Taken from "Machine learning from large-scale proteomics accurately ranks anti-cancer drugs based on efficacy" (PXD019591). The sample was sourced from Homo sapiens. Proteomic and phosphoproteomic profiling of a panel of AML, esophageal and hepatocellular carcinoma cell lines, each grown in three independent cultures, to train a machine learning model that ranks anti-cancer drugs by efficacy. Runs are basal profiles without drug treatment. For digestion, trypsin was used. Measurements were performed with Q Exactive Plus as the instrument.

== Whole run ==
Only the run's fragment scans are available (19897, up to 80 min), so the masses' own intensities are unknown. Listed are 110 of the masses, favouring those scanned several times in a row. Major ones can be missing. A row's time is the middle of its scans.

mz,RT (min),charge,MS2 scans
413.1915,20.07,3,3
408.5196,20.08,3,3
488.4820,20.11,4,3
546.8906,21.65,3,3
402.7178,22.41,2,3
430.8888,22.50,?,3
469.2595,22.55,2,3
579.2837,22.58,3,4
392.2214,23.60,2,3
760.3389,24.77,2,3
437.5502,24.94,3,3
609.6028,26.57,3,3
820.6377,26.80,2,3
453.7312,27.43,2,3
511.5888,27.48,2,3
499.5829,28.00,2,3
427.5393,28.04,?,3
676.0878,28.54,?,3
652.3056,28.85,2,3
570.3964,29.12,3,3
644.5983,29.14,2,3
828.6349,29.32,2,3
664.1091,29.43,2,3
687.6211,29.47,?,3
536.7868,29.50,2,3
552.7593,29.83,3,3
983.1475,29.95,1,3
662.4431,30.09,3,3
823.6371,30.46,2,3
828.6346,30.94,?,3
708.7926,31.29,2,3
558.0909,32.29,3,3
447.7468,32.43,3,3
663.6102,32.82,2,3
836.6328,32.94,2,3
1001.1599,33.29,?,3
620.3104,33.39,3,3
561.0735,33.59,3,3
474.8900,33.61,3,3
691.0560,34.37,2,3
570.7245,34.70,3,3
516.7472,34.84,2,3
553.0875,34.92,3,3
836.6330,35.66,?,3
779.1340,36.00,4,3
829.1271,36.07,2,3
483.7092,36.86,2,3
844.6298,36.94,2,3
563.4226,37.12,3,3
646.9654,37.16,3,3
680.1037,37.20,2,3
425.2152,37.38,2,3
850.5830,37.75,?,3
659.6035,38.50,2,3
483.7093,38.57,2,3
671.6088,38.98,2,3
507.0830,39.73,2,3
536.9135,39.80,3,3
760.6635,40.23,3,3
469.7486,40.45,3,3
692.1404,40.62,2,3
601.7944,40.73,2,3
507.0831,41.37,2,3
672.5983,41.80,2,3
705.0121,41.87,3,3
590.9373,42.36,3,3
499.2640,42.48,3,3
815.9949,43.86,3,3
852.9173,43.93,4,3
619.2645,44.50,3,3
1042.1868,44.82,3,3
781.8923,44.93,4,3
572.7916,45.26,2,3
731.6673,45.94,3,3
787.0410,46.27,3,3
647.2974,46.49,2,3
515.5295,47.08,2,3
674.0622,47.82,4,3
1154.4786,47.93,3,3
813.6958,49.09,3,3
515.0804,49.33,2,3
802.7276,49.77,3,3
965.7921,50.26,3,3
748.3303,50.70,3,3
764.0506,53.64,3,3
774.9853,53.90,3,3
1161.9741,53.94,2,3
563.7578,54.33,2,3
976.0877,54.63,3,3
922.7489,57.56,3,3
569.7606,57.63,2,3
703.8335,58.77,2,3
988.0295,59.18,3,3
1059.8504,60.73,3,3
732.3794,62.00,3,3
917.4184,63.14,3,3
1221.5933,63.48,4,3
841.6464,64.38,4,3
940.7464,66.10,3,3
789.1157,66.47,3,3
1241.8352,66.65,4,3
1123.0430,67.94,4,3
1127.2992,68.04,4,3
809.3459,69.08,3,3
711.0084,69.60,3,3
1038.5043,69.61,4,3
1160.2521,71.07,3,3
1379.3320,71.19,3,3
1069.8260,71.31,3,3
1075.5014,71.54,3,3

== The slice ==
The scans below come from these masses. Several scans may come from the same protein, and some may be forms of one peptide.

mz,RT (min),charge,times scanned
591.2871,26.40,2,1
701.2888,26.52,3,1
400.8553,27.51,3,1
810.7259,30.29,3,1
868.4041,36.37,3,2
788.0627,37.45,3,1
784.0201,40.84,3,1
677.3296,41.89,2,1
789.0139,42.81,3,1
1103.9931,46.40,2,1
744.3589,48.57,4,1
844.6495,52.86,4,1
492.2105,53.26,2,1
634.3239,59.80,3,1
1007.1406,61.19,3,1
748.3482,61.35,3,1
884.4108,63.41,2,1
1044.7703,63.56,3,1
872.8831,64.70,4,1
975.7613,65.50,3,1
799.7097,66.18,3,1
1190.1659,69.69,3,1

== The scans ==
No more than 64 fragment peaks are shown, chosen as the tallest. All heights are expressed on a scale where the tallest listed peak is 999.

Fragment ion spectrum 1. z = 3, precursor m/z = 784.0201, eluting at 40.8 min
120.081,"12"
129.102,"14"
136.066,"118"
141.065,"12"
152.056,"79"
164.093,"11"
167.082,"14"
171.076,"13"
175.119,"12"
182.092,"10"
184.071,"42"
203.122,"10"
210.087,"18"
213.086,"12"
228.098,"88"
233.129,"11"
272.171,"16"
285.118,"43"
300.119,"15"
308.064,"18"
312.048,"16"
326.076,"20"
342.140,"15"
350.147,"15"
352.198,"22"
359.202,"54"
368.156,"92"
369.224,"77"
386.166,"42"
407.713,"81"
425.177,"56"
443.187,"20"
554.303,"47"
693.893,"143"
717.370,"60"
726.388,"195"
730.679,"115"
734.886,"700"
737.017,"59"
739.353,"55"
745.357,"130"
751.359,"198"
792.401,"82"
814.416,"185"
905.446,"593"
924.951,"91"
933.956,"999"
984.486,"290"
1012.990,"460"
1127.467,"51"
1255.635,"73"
Possible identities:
1) S[Phospho]GTGTGPEDGRPSLGSPYGQPPR | 0.85
2) SGT[Phospho]GTGPEDGRPSLGSPYGQPPR | 0.15
Same sequence; the site is what is uncertain.
From: PDZ and LIM domain protein 4 (PDLIM4, P50479)
Interpreted peaks (top candidate):
- 933.956: y18 2+
- 734.886: y14 2+
- 905.446: y17 2+
- 1012.990: y20 2+
- 984.486: y19 2+
- 751.359: prec-H3PO4 3+
- 814.416: y7
- 924.951: y18-H2O 2+
- 228.098: b3-H3PO4
- 792.401: y15 2+
- 407.713: y7 2+
- 369.224: y3
- 1255.635: y12
- 717.370: y6
- 554.303: y5
- 285.118: b4-H3PO4
- 386.166: b5-H3PO4
- 352.198: y3-NH3
- 443.187: b6-H3PO4
- 326.076: b3
- 308.064: b3-H2O
- 272.171: y2
- 175.119: y1

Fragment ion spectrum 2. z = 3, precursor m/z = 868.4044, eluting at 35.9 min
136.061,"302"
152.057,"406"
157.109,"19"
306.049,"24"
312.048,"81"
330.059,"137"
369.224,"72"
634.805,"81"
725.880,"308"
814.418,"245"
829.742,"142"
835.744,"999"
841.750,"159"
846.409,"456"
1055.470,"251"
Possible identities:
1) RPSGTGTGPEDGRPSLGS[Phospho]PYGQPPR | 0.55
From: PDZ and LIM domain protein 4 (PDLIM4, P50479), if the peptide is right
Interpreted peaks:
- 835.744: prec-H3PO4 3+
- 846.409: b18-H3PO4 2+
- 725.880: y14-H3PO4 2+
- 1055.470: b11
- 814.418: y7
- 634.805: b13 2+
- 369.224: y3
- 157.109: y1-H2O

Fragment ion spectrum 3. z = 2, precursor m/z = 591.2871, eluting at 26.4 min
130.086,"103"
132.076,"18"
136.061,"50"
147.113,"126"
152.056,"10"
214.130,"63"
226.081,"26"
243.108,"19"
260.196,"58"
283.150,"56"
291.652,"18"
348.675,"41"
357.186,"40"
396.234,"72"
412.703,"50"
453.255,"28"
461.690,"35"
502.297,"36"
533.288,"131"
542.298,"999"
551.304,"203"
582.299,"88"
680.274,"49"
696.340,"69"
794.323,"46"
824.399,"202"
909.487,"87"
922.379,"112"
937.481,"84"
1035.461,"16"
Possible identities:
1) RGS[Phospho]IGENQIK | 0.99
From: Isoform 4 of Caldesmon (CALD1, Q05682-4)
Interpreted peaks:
- 542.298: prec-H3PO4 2+
- 824.399: b8-H3PO4
- 147.113: y1
- 922.379: b8
- 130.086: y1-NH3
- 582.299: b6-H3PO4
- 937.481: b9-H3PO4
- 396.234: b4-H3PO4
- 696.340: b7-H3PO4
- 214.130: b2
- 260.196: y2
- 283.150: b3-H3PO4
- 412.703: b8-H3PO4 2+
- 680.274: b6
- 794.323: b7
- 348.675: b7-H3PO4 2+
- 502.297: y4
- 461.690: b8 2+
- 453.255: b5-H3PO4
- 243.108: int(NQ)
- 291.652: b6-H3PO4 2+
- 1035.461: b9

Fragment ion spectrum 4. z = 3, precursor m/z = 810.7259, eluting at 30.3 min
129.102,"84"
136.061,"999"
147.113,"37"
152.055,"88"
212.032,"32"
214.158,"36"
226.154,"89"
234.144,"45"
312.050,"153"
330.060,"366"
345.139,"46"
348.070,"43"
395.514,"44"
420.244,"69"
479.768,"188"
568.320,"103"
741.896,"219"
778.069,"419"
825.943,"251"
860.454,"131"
Possible identities:
1) TPDGNKS[Phospho]PAPKPSDLRPGDVSSK | 0.85
From: Isoform 4 of Caldesmon (CALD1, Q05682-4) (or a close relative)
Interpreted peaks:
- 778.069: prec-H3PO4 3+
- 825.943: y16 2+
- 741.896: y14 2+
- 479.768: y9 2+
- 860.454: y17-H3PO4 2+
- 129.102: y1-H2O
- 420.244: y4
- 234.144: y2
- 147.113: y1

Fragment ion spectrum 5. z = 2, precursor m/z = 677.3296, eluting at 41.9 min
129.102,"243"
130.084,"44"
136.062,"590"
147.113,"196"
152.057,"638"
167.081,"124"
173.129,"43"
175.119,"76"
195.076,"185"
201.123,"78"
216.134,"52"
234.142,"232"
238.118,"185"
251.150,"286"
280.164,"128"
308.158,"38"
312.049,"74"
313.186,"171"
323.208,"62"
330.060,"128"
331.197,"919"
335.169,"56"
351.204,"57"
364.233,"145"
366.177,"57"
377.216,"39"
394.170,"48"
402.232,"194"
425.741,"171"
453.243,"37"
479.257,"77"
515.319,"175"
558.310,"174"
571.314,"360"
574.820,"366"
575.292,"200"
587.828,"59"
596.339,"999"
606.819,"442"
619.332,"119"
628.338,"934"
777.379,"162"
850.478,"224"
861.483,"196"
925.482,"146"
Possible identities:
1) AS[Phospho]PIKM[Oxidation]DLAPSK | 0.99
From: Microtubule-associated protein 4 (MAP4, P27816)
Interpreted peaks:
- 628.338: prec-H3PO4 2+
- 331.197: y3
- 129.102: y1-H2O
- 234.142: y2
- 147.113: y1
- 402.232: y4
- 238.118: b3-H3PO4
- 515.319: y5
- 558.310: y10 2+
- 313.186: y3-H2O
- 777.379: y7
- 925.482: b9-H3PO4
- 351.204: b4-H3PO4
- 216.134: y2-H2O
- 130.084: y1-NH3
- 453.243: y8 2+

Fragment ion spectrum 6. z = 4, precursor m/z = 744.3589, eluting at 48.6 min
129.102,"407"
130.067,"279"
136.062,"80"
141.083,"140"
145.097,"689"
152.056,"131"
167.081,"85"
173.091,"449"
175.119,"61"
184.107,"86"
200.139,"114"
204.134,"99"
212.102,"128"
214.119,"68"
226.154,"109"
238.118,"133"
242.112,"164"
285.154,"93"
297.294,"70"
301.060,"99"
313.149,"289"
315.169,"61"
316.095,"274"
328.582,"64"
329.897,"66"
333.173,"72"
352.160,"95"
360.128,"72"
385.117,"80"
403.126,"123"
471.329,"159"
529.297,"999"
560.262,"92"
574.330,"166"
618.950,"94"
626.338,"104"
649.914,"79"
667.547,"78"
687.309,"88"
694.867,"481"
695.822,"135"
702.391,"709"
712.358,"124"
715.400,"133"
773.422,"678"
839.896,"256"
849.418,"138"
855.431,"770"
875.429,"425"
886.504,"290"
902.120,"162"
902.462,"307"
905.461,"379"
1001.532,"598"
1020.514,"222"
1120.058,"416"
Possible identities:
1) TAS[Phospho]APNLAETEKETAEHLDLAGASSRPK | 0.85
From: Liprin-beta-1 (PPFIBP1, Q86W92)
Interpreted peaks:
- 855.431: y24 3+
- 702.391: y7
- 145.097: a2
- 773.422: y8
- 1001.532: y10
- 173.091: b2
- 129.102: y1-H2O
- 905.461: y17 2+
- 886.504: y9
- 313.149: b4-H3PO4
- 1020.514: y19 2+
- 574.330: y5
- 242.112: b3-H3PO4
- 212.102: int(PN)
- 226.154: y2-H2O
- 626.338: y12 2+
- 184.107: int(PN-CO)

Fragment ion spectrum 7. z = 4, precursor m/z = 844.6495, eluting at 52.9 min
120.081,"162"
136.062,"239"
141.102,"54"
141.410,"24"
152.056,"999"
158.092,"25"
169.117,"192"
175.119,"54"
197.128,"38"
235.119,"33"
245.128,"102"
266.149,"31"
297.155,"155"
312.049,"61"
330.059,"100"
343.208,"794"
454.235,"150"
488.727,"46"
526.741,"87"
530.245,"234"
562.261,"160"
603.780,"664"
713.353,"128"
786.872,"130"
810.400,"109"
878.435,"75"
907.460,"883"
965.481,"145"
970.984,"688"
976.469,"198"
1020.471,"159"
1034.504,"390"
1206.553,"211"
Possible identities:
1) FPVPHNGSSEATLPAQMSTLHVS[Phospho]PPPSADPAR | 0.85
From: PDZ and LIM domain protein 4 (PDLIM4, P50479)
Interpreted peaks:
- 907.460: y9
- 343.208: y3
- 970.984: y19-H3PO4 2+
- 603.780: b12-H2O 2+
- 1206.553: b12-H2O
- 976.469: y10-H3PO4
- 120.081: imm F
- 562.261: b11 2+
- 297.155: int(PAQ)
- 454.235: y9 2+
- 713.353: y7
- 810.400: y8
- 245.128: b2
- 526.741: b10 2+
- 175.119: y1
- 197.128: int(PV)
- 235.119: int(PH)
- 158.092: y1-NH3

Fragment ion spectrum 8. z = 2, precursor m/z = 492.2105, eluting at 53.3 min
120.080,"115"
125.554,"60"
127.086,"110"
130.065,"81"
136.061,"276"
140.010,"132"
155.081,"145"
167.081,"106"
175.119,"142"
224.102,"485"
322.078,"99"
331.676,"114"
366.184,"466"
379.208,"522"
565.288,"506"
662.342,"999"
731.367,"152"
Possible identities:
1) GPS[Phospho]PWGFR | 0.99
From: PDZ and LIM domain protein 4 (PDLIM4, P50479)
Interpreted peaks:
- 662.342: y5
- 379.208: y3
- 565.288: y4
- 224.102: b3-H3PO4
- 366.184: y6-H3PO4 2+
- 731.367: y6-H3PO4
- 155.081: b2
- 175.119: y1
- 120.080: imm F
- 331.676: y5 2+
- 127.086: a2
- 322.078: b3

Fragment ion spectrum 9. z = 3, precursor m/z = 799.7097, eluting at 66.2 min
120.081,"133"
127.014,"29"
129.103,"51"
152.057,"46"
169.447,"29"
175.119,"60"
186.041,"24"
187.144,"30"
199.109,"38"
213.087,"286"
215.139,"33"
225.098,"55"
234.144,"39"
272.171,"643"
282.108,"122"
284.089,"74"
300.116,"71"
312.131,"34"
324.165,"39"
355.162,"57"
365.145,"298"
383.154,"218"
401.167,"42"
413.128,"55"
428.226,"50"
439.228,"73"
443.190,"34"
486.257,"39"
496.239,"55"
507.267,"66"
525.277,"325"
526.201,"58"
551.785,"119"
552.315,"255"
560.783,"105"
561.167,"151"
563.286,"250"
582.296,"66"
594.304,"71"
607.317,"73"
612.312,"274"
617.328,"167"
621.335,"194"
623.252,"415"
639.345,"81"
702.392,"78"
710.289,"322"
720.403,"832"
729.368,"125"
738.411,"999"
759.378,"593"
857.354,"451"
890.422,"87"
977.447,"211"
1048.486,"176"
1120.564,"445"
Possible identities:
1) HSTLLSVPDSTLASMFSPSS[Phospho]PR | 0.90
2) HSTLLSVPDSTLASMFSPS[Phospho]SPR | 0.10
Same sequence; the site is what is uncertain.
From: BTB/POZ domain-containing protein KCTD8 (KCTD8, Q6ZWB6)
Interpreted peaks (top candidate):
- 738.411: b7
- 720.403: b7-H2O
- 272.171: y2
- 759.378: y7-H3PO4
- 857.354: y7
- 1120.564: b11-H2O
- 623.252: y5
- 525.277: y5-H3PO4
- 710.289: y6
- 213.087: int(PD)
- 612.312: y6-H3PO4
- 552.315: b5
- 977.447: y9-H3PO4
- 621.335: b6-H2O
- 1048.486: y10-H3PO4
- 617.328: b12-H2O 2+
- 120.081: imm F
- 282.108: int(PDS-H2O)
- 560.783: b11-H2O 2+
- 890.422: y8-H3PO4
- 639.345: b6
- 439.228: b4
- 300.116: int(PDS)
- 175.119: y1
- 526.201: y4
- 225.098: b2
- 428.226: y4-H3PO4
- 401.167: int(PDST)
- 312.131: y5 2+
- 215.139: int(TL)
- 187.144: int(TL-CO)

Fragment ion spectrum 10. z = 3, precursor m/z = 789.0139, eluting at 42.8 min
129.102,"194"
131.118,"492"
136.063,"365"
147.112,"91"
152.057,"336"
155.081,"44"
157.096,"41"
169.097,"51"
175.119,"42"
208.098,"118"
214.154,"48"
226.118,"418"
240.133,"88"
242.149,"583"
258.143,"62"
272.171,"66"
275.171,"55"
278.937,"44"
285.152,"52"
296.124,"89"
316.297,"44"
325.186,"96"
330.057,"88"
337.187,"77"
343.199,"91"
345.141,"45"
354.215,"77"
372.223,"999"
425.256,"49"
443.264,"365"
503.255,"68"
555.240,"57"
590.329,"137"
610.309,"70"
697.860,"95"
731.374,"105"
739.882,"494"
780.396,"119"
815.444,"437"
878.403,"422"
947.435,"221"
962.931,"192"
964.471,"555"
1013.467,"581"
Possible identities:
1) LQTATMETSRS[Phospho]PS[Phospho]PQFAPQK | 0.35
2) LQTAT[Phospho]METSRSPS[Phospho]PQFAPQK | 0.20
3) LQTAT[Phospho]METSRS[Phospho]PSPQFAPQK | 0.10
4) LQTATMETS[Phospho]RSPS[Phospho]PQFAPQK | 0.05
Same sequence; the site is what is uncertain.
From: Protein Shroom2 (SHROOM2, Q13796), if the peptide is right
Interpreted peaks (top candidate):
- 372.223: y3
- 242.149: b2
- 1013.467: y18-H3PO4 2+
- 815.444: y7
- 226.118: int(PQ)
- 443.264: y4
- 129.102: y1-H2O
- 962.931: y17-H3PO4 2+
- 590.329: y5
- 325.186: b3-H2O
- 147.112: y1
- 343.199: b3
- 354.215: y3-H2O
- 258.143: y2-NH3
- 275.171: y2
- 169.097: int(AP)
- 214.154: a2

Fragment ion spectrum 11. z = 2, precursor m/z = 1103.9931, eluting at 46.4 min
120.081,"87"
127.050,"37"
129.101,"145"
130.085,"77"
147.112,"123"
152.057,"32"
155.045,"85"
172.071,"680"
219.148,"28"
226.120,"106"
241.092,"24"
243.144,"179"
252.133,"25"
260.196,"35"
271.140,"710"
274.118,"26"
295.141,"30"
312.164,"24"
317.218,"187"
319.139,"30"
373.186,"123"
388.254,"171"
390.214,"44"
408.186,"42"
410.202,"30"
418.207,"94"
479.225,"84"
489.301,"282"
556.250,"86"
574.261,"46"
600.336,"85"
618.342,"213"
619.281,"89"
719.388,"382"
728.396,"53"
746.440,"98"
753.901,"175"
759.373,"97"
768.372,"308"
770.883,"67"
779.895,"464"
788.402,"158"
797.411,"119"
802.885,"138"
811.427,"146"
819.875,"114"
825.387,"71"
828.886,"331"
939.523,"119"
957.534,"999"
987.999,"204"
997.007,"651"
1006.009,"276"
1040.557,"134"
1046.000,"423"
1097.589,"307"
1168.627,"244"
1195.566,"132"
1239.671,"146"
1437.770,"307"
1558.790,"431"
Possible identities:
1) GNVFSS[Phospho]PTAAGT[Phospho]PNKETAGLK | 0.98
From: Isoform 4 of Caldesmon (CALD1, Q05682-4) (or a close relative)
Interpreted peaks:
- 957.534: y9
- 271.140: b3
- 172.071: b2
- 719.388: y15-H3PO4 2+
- 768.372: y15 2+
- 1097.589: y11-H3PO4
- 1437.770: y15-H3PO4
- 489.301: y5
- 1168.627: y12-H3PO4
- 618.342: y6
- 317.218: y3
- 243.144: a3
- 388.254: y4
- 1239.671: y13-H3PO4
- 129.101: y1-H2O
- 802.885: y16-H3PO4 2+
- 1195.566: y11
- 147.112: y1
- 939.523: y9-H2O
- 746.440: y7
- 759.373: y15-H2O 2+
- 418.207: b4
- 120.081: imm F
- 600.336: y6-H2O
- 155.045: b2-NH3
- 130.085: y1-NH3
- 574.261: b6-H3PO4
- 390.214: a4
- 260.196: y2

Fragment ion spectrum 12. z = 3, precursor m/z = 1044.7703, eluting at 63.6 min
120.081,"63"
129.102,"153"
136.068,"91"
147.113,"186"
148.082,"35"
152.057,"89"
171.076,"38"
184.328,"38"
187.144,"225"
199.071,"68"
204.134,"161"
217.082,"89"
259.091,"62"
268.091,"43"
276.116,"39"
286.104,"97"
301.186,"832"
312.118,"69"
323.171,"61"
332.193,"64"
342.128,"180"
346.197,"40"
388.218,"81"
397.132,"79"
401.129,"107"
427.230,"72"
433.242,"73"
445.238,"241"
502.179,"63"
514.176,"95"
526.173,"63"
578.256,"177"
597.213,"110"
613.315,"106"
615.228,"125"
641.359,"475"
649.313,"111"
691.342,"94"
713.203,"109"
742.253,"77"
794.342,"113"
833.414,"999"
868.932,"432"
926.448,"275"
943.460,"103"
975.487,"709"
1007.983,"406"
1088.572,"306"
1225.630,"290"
Possible identities:
1) [Acetyl]-ASES[Phospho]DTEEFYDAPEDVHLGGGYPVGSPGK | 0.55
2) [Acetyl]-AS[Phospho]ESDTEEFYDAPEDVHLGGGYPVGSPGK | 0.35
3) [Acetyl]-ASESDT[Phospho]EEFYDAPEDVHLGGGYPVGSPGK | 0.10
Same sequence; the site is what is uncertain.
From: WD repeat-containing protein 44 (WDR44, Q5JSH3)
Interpreted peaks (top candidate):
- 833.414: y17 2+
- 301.186: y3
- 975.487: y11
- 641.359: y7
- 868.932: y18 2+
- 1007.983: y20 2+
- 1088.572: y12
- 1225.630: y13
- 926.448: y19 2+
- 445.238: y5
- 147.113: y1
- 342.128: int(PED)
- 578.256: int(PEDVH)
- 204.134: y2
- 129.102: y1-H2O
- 615.228: b6-H3PO4
- 713.203: b6
- 613.315: y13 2+
- 514.176: b5-H3PO4
- 691.342: int(PEDVHL)
- 217.082: int(SE)
- 388.218: y4
- 427.230: y5-H2O
- 312.118: b3-H2O
- 199.071: int(SE-H2O)
- 120.081: imm F
- 259.091: int(EE)

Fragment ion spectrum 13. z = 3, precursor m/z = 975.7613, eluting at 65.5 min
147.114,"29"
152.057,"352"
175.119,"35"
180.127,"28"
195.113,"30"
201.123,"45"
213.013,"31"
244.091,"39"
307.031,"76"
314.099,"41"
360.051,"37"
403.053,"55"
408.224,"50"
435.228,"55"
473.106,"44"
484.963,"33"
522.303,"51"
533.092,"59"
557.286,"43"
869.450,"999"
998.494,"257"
Possible identities: not identified

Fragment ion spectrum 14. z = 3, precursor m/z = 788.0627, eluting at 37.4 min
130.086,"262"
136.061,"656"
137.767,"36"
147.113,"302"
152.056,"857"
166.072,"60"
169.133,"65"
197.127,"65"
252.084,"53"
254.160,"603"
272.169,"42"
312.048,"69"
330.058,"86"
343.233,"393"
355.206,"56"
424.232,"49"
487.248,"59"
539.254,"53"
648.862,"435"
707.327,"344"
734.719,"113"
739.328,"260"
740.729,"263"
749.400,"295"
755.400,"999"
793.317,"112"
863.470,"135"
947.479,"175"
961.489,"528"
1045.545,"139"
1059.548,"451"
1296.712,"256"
Possible identities:
1) RPTS[Phospho]N[Deamidated]GVVSSPNSTSRPTLPVK | 0.80
From: SUZ RNA-binding domain-containing (SZRD1, Q7Z422), if the peptide is right
Interpreted peaks:
- 755.400: prec-H3PO4 3+
- 254.160: b2
- 961.489: b19-H3PO4 2+
- 1059.548: b21-H3PO4 2+
- 648.862: y12 2+
- 343.233: y3
- 147.113: y1
- 130.086: y1-NH3
- 1296.712: y12
- 863.470: y17 2+
- 793.317: b7
- 169.133: int(PV-CO)
- 197.127: int(PV)
- 355.206: b3
- 539.254: b5-H3PO4
- 424.232: b4-H3PO4

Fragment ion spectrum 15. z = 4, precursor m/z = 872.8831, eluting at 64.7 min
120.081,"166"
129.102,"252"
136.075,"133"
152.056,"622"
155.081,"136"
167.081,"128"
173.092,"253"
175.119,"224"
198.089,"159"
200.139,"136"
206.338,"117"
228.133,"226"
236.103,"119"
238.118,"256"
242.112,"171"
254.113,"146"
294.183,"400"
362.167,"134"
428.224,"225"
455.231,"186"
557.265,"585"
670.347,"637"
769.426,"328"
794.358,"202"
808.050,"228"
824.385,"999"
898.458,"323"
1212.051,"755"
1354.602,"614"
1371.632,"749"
Possible identities:
1) ATSSSNPSS[Phospho]PAPDWYKDFVTDADAEVLEHSGK | 0.50
2) ATSSSNPS[Phospho]SPAPDWYKDFVTDADAEVLEHSGK | 0.15
3) ATSSS[Phospho]NPSSPAPDWYKDFVTDADAEVLEHSGK | 0.05
4) ATS[Phospho]SSNPSSPAPDWYKDFVTDADAEVLEHSGK | 0.05
Same sequence; the site is what is uncertain.
From: Transcriptional regulator ATRX (ATRX, P46100), if the peptide is right
Interpreted peaks (top candidate):
- 1371.632: y13
- 670.347: y6
- 1354.602: y13-NH3
- 557.265: y5
- 769.426: y7
- 898.458: y8
- 173.092: b2
- 129.102: y1-H2O
- 808.050: y21 3+
- 428.224: y4
- 242.112: b3-H2O
- 120.081: imm F
- 155.081: b2-H2O
- 362.167: int(DFV)
- 136.075: imm Y

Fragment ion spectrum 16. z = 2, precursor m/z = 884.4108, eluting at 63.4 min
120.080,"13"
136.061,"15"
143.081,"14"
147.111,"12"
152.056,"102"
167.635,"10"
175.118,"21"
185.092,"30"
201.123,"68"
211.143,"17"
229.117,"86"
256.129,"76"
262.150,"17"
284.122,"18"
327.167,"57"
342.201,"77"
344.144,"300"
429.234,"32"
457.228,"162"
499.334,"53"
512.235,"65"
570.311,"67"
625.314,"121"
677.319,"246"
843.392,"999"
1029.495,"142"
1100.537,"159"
Possible identities:
1) DLDLLASVPS[Phospho]PSSSGSR | 0.95
From: Stromal membrane-associated protein 2 (SMAP2, Q8WU79)
Interpreted peaks:
- 843.392: y9-H3PO4
- 344.144: b3
- 677.319: y7
- 457.228: b4
- 1100.537: y12-H3PO4
- 1029.495: y11-H3PO4
- 229.117: b2
- 342.201: int(LDL)
- 201.123: a2
- 570.311: b5
- 429.234: a4
- 185.092: int(PS)
- 175.118: y1
- 262.150: y2

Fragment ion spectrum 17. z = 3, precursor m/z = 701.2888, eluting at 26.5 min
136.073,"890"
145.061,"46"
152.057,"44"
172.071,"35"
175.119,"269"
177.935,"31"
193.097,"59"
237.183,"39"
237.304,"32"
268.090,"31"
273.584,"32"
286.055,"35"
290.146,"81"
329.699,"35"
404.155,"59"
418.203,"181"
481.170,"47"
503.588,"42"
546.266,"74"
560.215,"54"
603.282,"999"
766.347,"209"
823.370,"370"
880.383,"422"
Possible identities: no peptide assigned

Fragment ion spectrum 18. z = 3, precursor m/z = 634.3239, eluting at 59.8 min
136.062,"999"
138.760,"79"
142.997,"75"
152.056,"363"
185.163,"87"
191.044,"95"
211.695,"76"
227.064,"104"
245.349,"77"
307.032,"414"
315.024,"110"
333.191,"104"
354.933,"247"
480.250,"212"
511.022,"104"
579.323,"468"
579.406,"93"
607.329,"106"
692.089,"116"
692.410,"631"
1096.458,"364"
Possible identities:
1) SDHPM[Oxidation]IDINGIIVFGTR | 0.90
From: Collagen alpha-1(V) chain (COL5A1, P20908)
Interpreted peaks:
- 692.410: y6
- 579.323: y5
- 1096.458: b10
- 480.250: y4
- 333.191: y3

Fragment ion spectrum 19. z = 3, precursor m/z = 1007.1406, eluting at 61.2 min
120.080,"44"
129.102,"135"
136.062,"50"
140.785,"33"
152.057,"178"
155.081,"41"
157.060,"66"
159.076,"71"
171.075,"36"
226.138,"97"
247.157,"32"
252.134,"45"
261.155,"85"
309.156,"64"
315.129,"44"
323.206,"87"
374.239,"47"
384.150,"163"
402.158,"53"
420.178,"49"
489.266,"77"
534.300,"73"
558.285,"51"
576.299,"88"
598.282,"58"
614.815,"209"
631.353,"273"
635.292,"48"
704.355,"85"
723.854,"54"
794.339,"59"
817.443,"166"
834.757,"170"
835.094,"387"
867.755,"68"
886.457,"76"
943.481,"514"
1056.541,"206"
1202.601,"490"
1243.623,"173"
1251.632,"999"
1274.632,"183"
Possible identities:
1) TGSSSPPGGPPKPGSQLDSMLGS[Phospho]LQSDLNK | 0.90
From: Paxillin (PXN, P49023)
Interpreted peaks:
- 1251.632: y25-H3PO4 2+
- 943.481: y9-H3PO4
- 1274.632: y12-H3PO4
- 817.443: y7
- 129.102: y1-H2O
- 576.299: y5
- 323.206: int(PPK)
- 704.355: y6
- 261.155: y2
- 489.266: y4
- 886.457: y8-H3PO4
- 534.300: int(PGGPPK)
- 159.076: b2
- 309.156: int(PPGG)
- 598.282: int(PGSQLD)
- 402.158: b5-H2O
- 558.285: y5-H2O
- 374.239: y3
- 252.134: int(PPG)
- 315.129: b4-H2O
- 155.081: int(PG)

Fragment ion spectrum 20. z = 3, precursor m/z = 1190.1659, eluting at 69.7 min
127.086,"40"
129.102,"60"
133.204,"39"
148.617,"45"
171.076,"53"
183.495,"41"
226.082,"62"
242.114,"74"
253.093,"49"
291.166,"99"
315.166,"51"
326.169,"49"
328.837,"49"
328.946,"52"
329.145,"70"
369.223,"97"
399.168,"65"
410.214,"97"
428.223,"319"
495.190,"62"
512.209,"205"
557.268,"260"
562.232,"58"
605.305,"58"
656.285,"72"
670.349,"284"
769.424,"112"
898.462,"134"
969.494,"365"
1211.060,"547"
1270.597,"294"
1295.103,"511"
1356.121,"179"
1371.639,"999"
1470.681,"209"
Possible identities:
1) ATSSSNPS[Phospho]S[Phospho]PAPDWYKDFVTDADAEVLEHSGK | 0.25
2) ATSSSNPSS[Phospho]PAPDWY[Phospho]KDFVTDADAEVLEHSGK | 0.10
3) ATSSS[Phospho]NPSS[Phospho]PAPDWYKDFVTDADAEVLEHSGK | 0.10
4) ATSS[Phospho]SNPSS[Phospho]PAPDWYKDFVTDADAEVLEHSGK | 0.10
Same sequence; the site is what is uncertain.
From: Transcriptional regulator ATRX (ATRX, P46100), if the peptide is right
Interpreted peaks (top candidate):
- 1371.639: y13
- 969.494: y9
- 428.223: y4
- 1270.597: y12
- 670.349: y6
- 557.268: y5
- 1470.681: y14
- 898.462: y8
- 769.424: y7
- 291.166: y3
- 410.214: y4-H2O
- 242.114: b3-H2O
- 329.145: b4-H2O
- 399.168: int(PDW)
- 129.102: y1-H2O
- 562.232: int(PDWY)

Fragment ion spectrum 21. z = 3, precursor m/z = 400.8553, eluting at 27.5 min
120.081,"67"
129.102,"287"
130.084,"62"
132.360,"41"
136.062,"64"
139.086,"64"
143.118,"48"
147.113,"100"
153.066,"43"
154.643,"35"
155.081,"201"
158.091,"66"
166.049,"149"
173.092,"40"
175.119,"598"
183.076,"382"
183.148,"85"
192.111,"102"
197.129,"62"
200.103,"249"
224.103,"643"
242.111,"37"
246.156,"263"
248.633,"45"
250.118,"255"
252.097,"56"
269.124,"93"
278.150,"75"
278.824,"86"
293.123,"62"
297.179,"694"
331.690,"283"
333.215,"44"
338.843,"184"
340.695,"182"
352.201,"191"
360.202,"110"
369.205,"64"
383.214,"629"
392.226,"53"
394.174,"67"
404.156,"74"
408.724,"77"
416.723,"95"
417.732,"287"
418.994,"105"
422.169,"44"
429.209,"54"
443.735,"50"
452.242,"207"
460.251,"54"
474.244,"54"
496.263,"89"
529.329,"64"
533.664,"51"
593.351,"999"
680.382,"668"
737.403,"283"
Possible identities:
1) AQS[Phospho]PGSPLHAR | 0.99
From: Protein Shroom2 (SHROOM2, Q13796)
Interpreted peaks:
- 593.351: y5
- 297.179: y5 2+
- 680.382: y6
- 224.103: int(PGS-H2O)
- 383.214: y3
- 175.119: y1
- 183.076: b2-NH3
- 417.732: y8 2+
- 737.403: y7
- 331.690: y6-H2O 2+
- 246.156: y2
- 200.103: b2
- 452.242: y9-H3PO4 2+
- 155.081: int(PG)
- 340.695: y6 2+
- 360.202: y7-H2O 2+
- 192.111: y3 2+
- 269.124: b3-H3PO4
- 278.824: y8 3+
- 408.724: y8-H2O 2+
- 158.091: y1-NH3
- 369.205: y7 2+
- 242.111: int(PGS)

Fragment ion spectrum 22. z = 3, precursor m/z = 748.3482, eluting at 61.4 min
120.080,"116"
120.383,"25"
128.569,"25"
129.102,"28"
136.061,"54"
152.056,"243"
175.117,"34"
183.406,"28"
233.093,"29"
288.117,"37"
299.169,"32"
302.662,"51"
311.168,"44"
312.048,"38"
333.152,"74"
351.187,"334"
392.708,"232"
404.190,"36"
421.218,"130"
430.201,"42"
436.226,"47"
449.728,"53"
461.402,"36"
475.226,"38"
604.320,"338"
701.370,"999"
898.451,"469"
Possible identities:
1) FGQAATMEGIGAIGGT[Phospho]PPAFNR | 0.90
From: Non-POU domain-containing octamer-binding protein (NONO, Q15233)
Interpreted peaks:
- 701.370: y6
- 898.451: y9-H3PO4
- 604.320: y5
- 351.187: y6 2+
- 392.708: y7-H3PO4 2+
- 421.218: y8-H3PO4 2+
- 120.080: imm F
- 333.152: b3
- 449.728: y9-H3PO4 2+
- 302.662: y5 2+
- 436.226: y3
- 475.226: b5
- 404.190: b4
- 175.117: y1
- 299.169: int(GIGA)
- 233.093: int(TM)

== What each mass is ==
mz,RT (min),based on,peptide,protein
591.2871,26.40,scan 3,RGS[Phospho]IGENQIK,CALD1
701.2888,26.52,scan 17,no label,-
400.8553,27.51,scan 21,AQS[Phospho]PGSPLHAR,SHROOM2
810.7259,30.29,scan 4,TPDGNKS[Phospho]PAPKPSDLRPGDVSSK,CALD1 (or a close relative)
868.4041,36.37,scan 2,RPSGTGTGPEDGRPSLGS[Phospho]PYGQPPR (uncertain),"PDLIM4, if the peptide is right"
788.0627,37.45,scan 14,RPTS[Phospho]N[Deamidated]GVVSSPNSTSRPTLPVK (uncertain),"SZRD1, if the peptide is right"
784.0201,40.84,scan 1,S[Phospho]GTGTGPEDGRPSLGSPYGQPPR (site uncertain),PDLIM4
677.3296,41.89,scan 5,AS[Phospho]PIKM[Oxidation]DLAPSK,MAP4
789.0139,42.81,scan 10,LQTATMETSRS[Phospho]PS[Phospho]PQFAPQK (only a guess),"SHROOM2, if the peptide is right"
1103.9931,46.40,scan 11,GNVFSS[Phospho]PTAAGT[Phospho]PNKETAGLK,CALD1 (or a close relative)
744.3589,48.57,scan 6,TAS[Phospho]APNLAETEKETAEHLDLAGASSRPK,PPFIBP1
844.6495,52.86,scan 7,FPVPHNGSSEATLPAQMSTLHVS[Phospho]PPPSADPAR,PDLIM4
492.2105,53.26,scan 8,GPS[Phospho]PWGFR,PDLIM4
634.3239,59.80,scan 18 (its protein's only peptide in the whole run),SDHPM[Oxidation]IDINGIIVFGTR,COL5A1 (rests on one peptide)
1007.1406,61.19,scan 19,TGSSSPPGGPPKPGSQLDSMLGS[Phospho]LQSDLNK,PXN
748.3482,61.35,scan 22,FGQAATMEGIGAIGGT[Phospho]PPAFNR,NONO
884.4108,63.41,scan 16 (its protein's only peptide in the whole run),DLDLLASVPS[Phospho]PSSSGSR,SMAP2 (rests on one peptide)
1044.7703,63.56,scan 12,[Acetyl]-ASES[Phospho]DTEEFYDAPEDVHLGGGYPVGSPGK (site uncertain),WDR44
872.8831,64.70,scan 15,ATSSSNPSS[Phospho]PAPDWYKDFVTDADAEVLEHSGK (uncertain),"ATRX, if the peptide is right"
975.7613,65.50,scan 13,no label,-
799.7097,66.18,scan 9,HSTLLSVPDSTLASMFSPSS[Phospho]PR (site uncertain),KCTD8
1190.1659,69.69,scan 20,ATSSSNPS[Phospho]S[Phospho]PAPDWYKDFVTDADAEVLEHSGK (only a guess),"ATRX, if the peptide is right"

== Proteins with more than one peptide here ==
- Scans 1, 7 and 8: 3 peptides of PDZ and LIM domain protein 4 (PDLIM4, P50479). These scans cover residues 9-16 and 120-174 of its 330 residues. Scan 2 may belong here too.
- Scans 3, 4 and 11: 3 peptides of Isoform 4 of Caldesmon (CALD1, Q05682-4). These scans cover residues 200-209, 464-484 and 498-520 of its 538 residues. 2 of the peptides could also come from a close relative.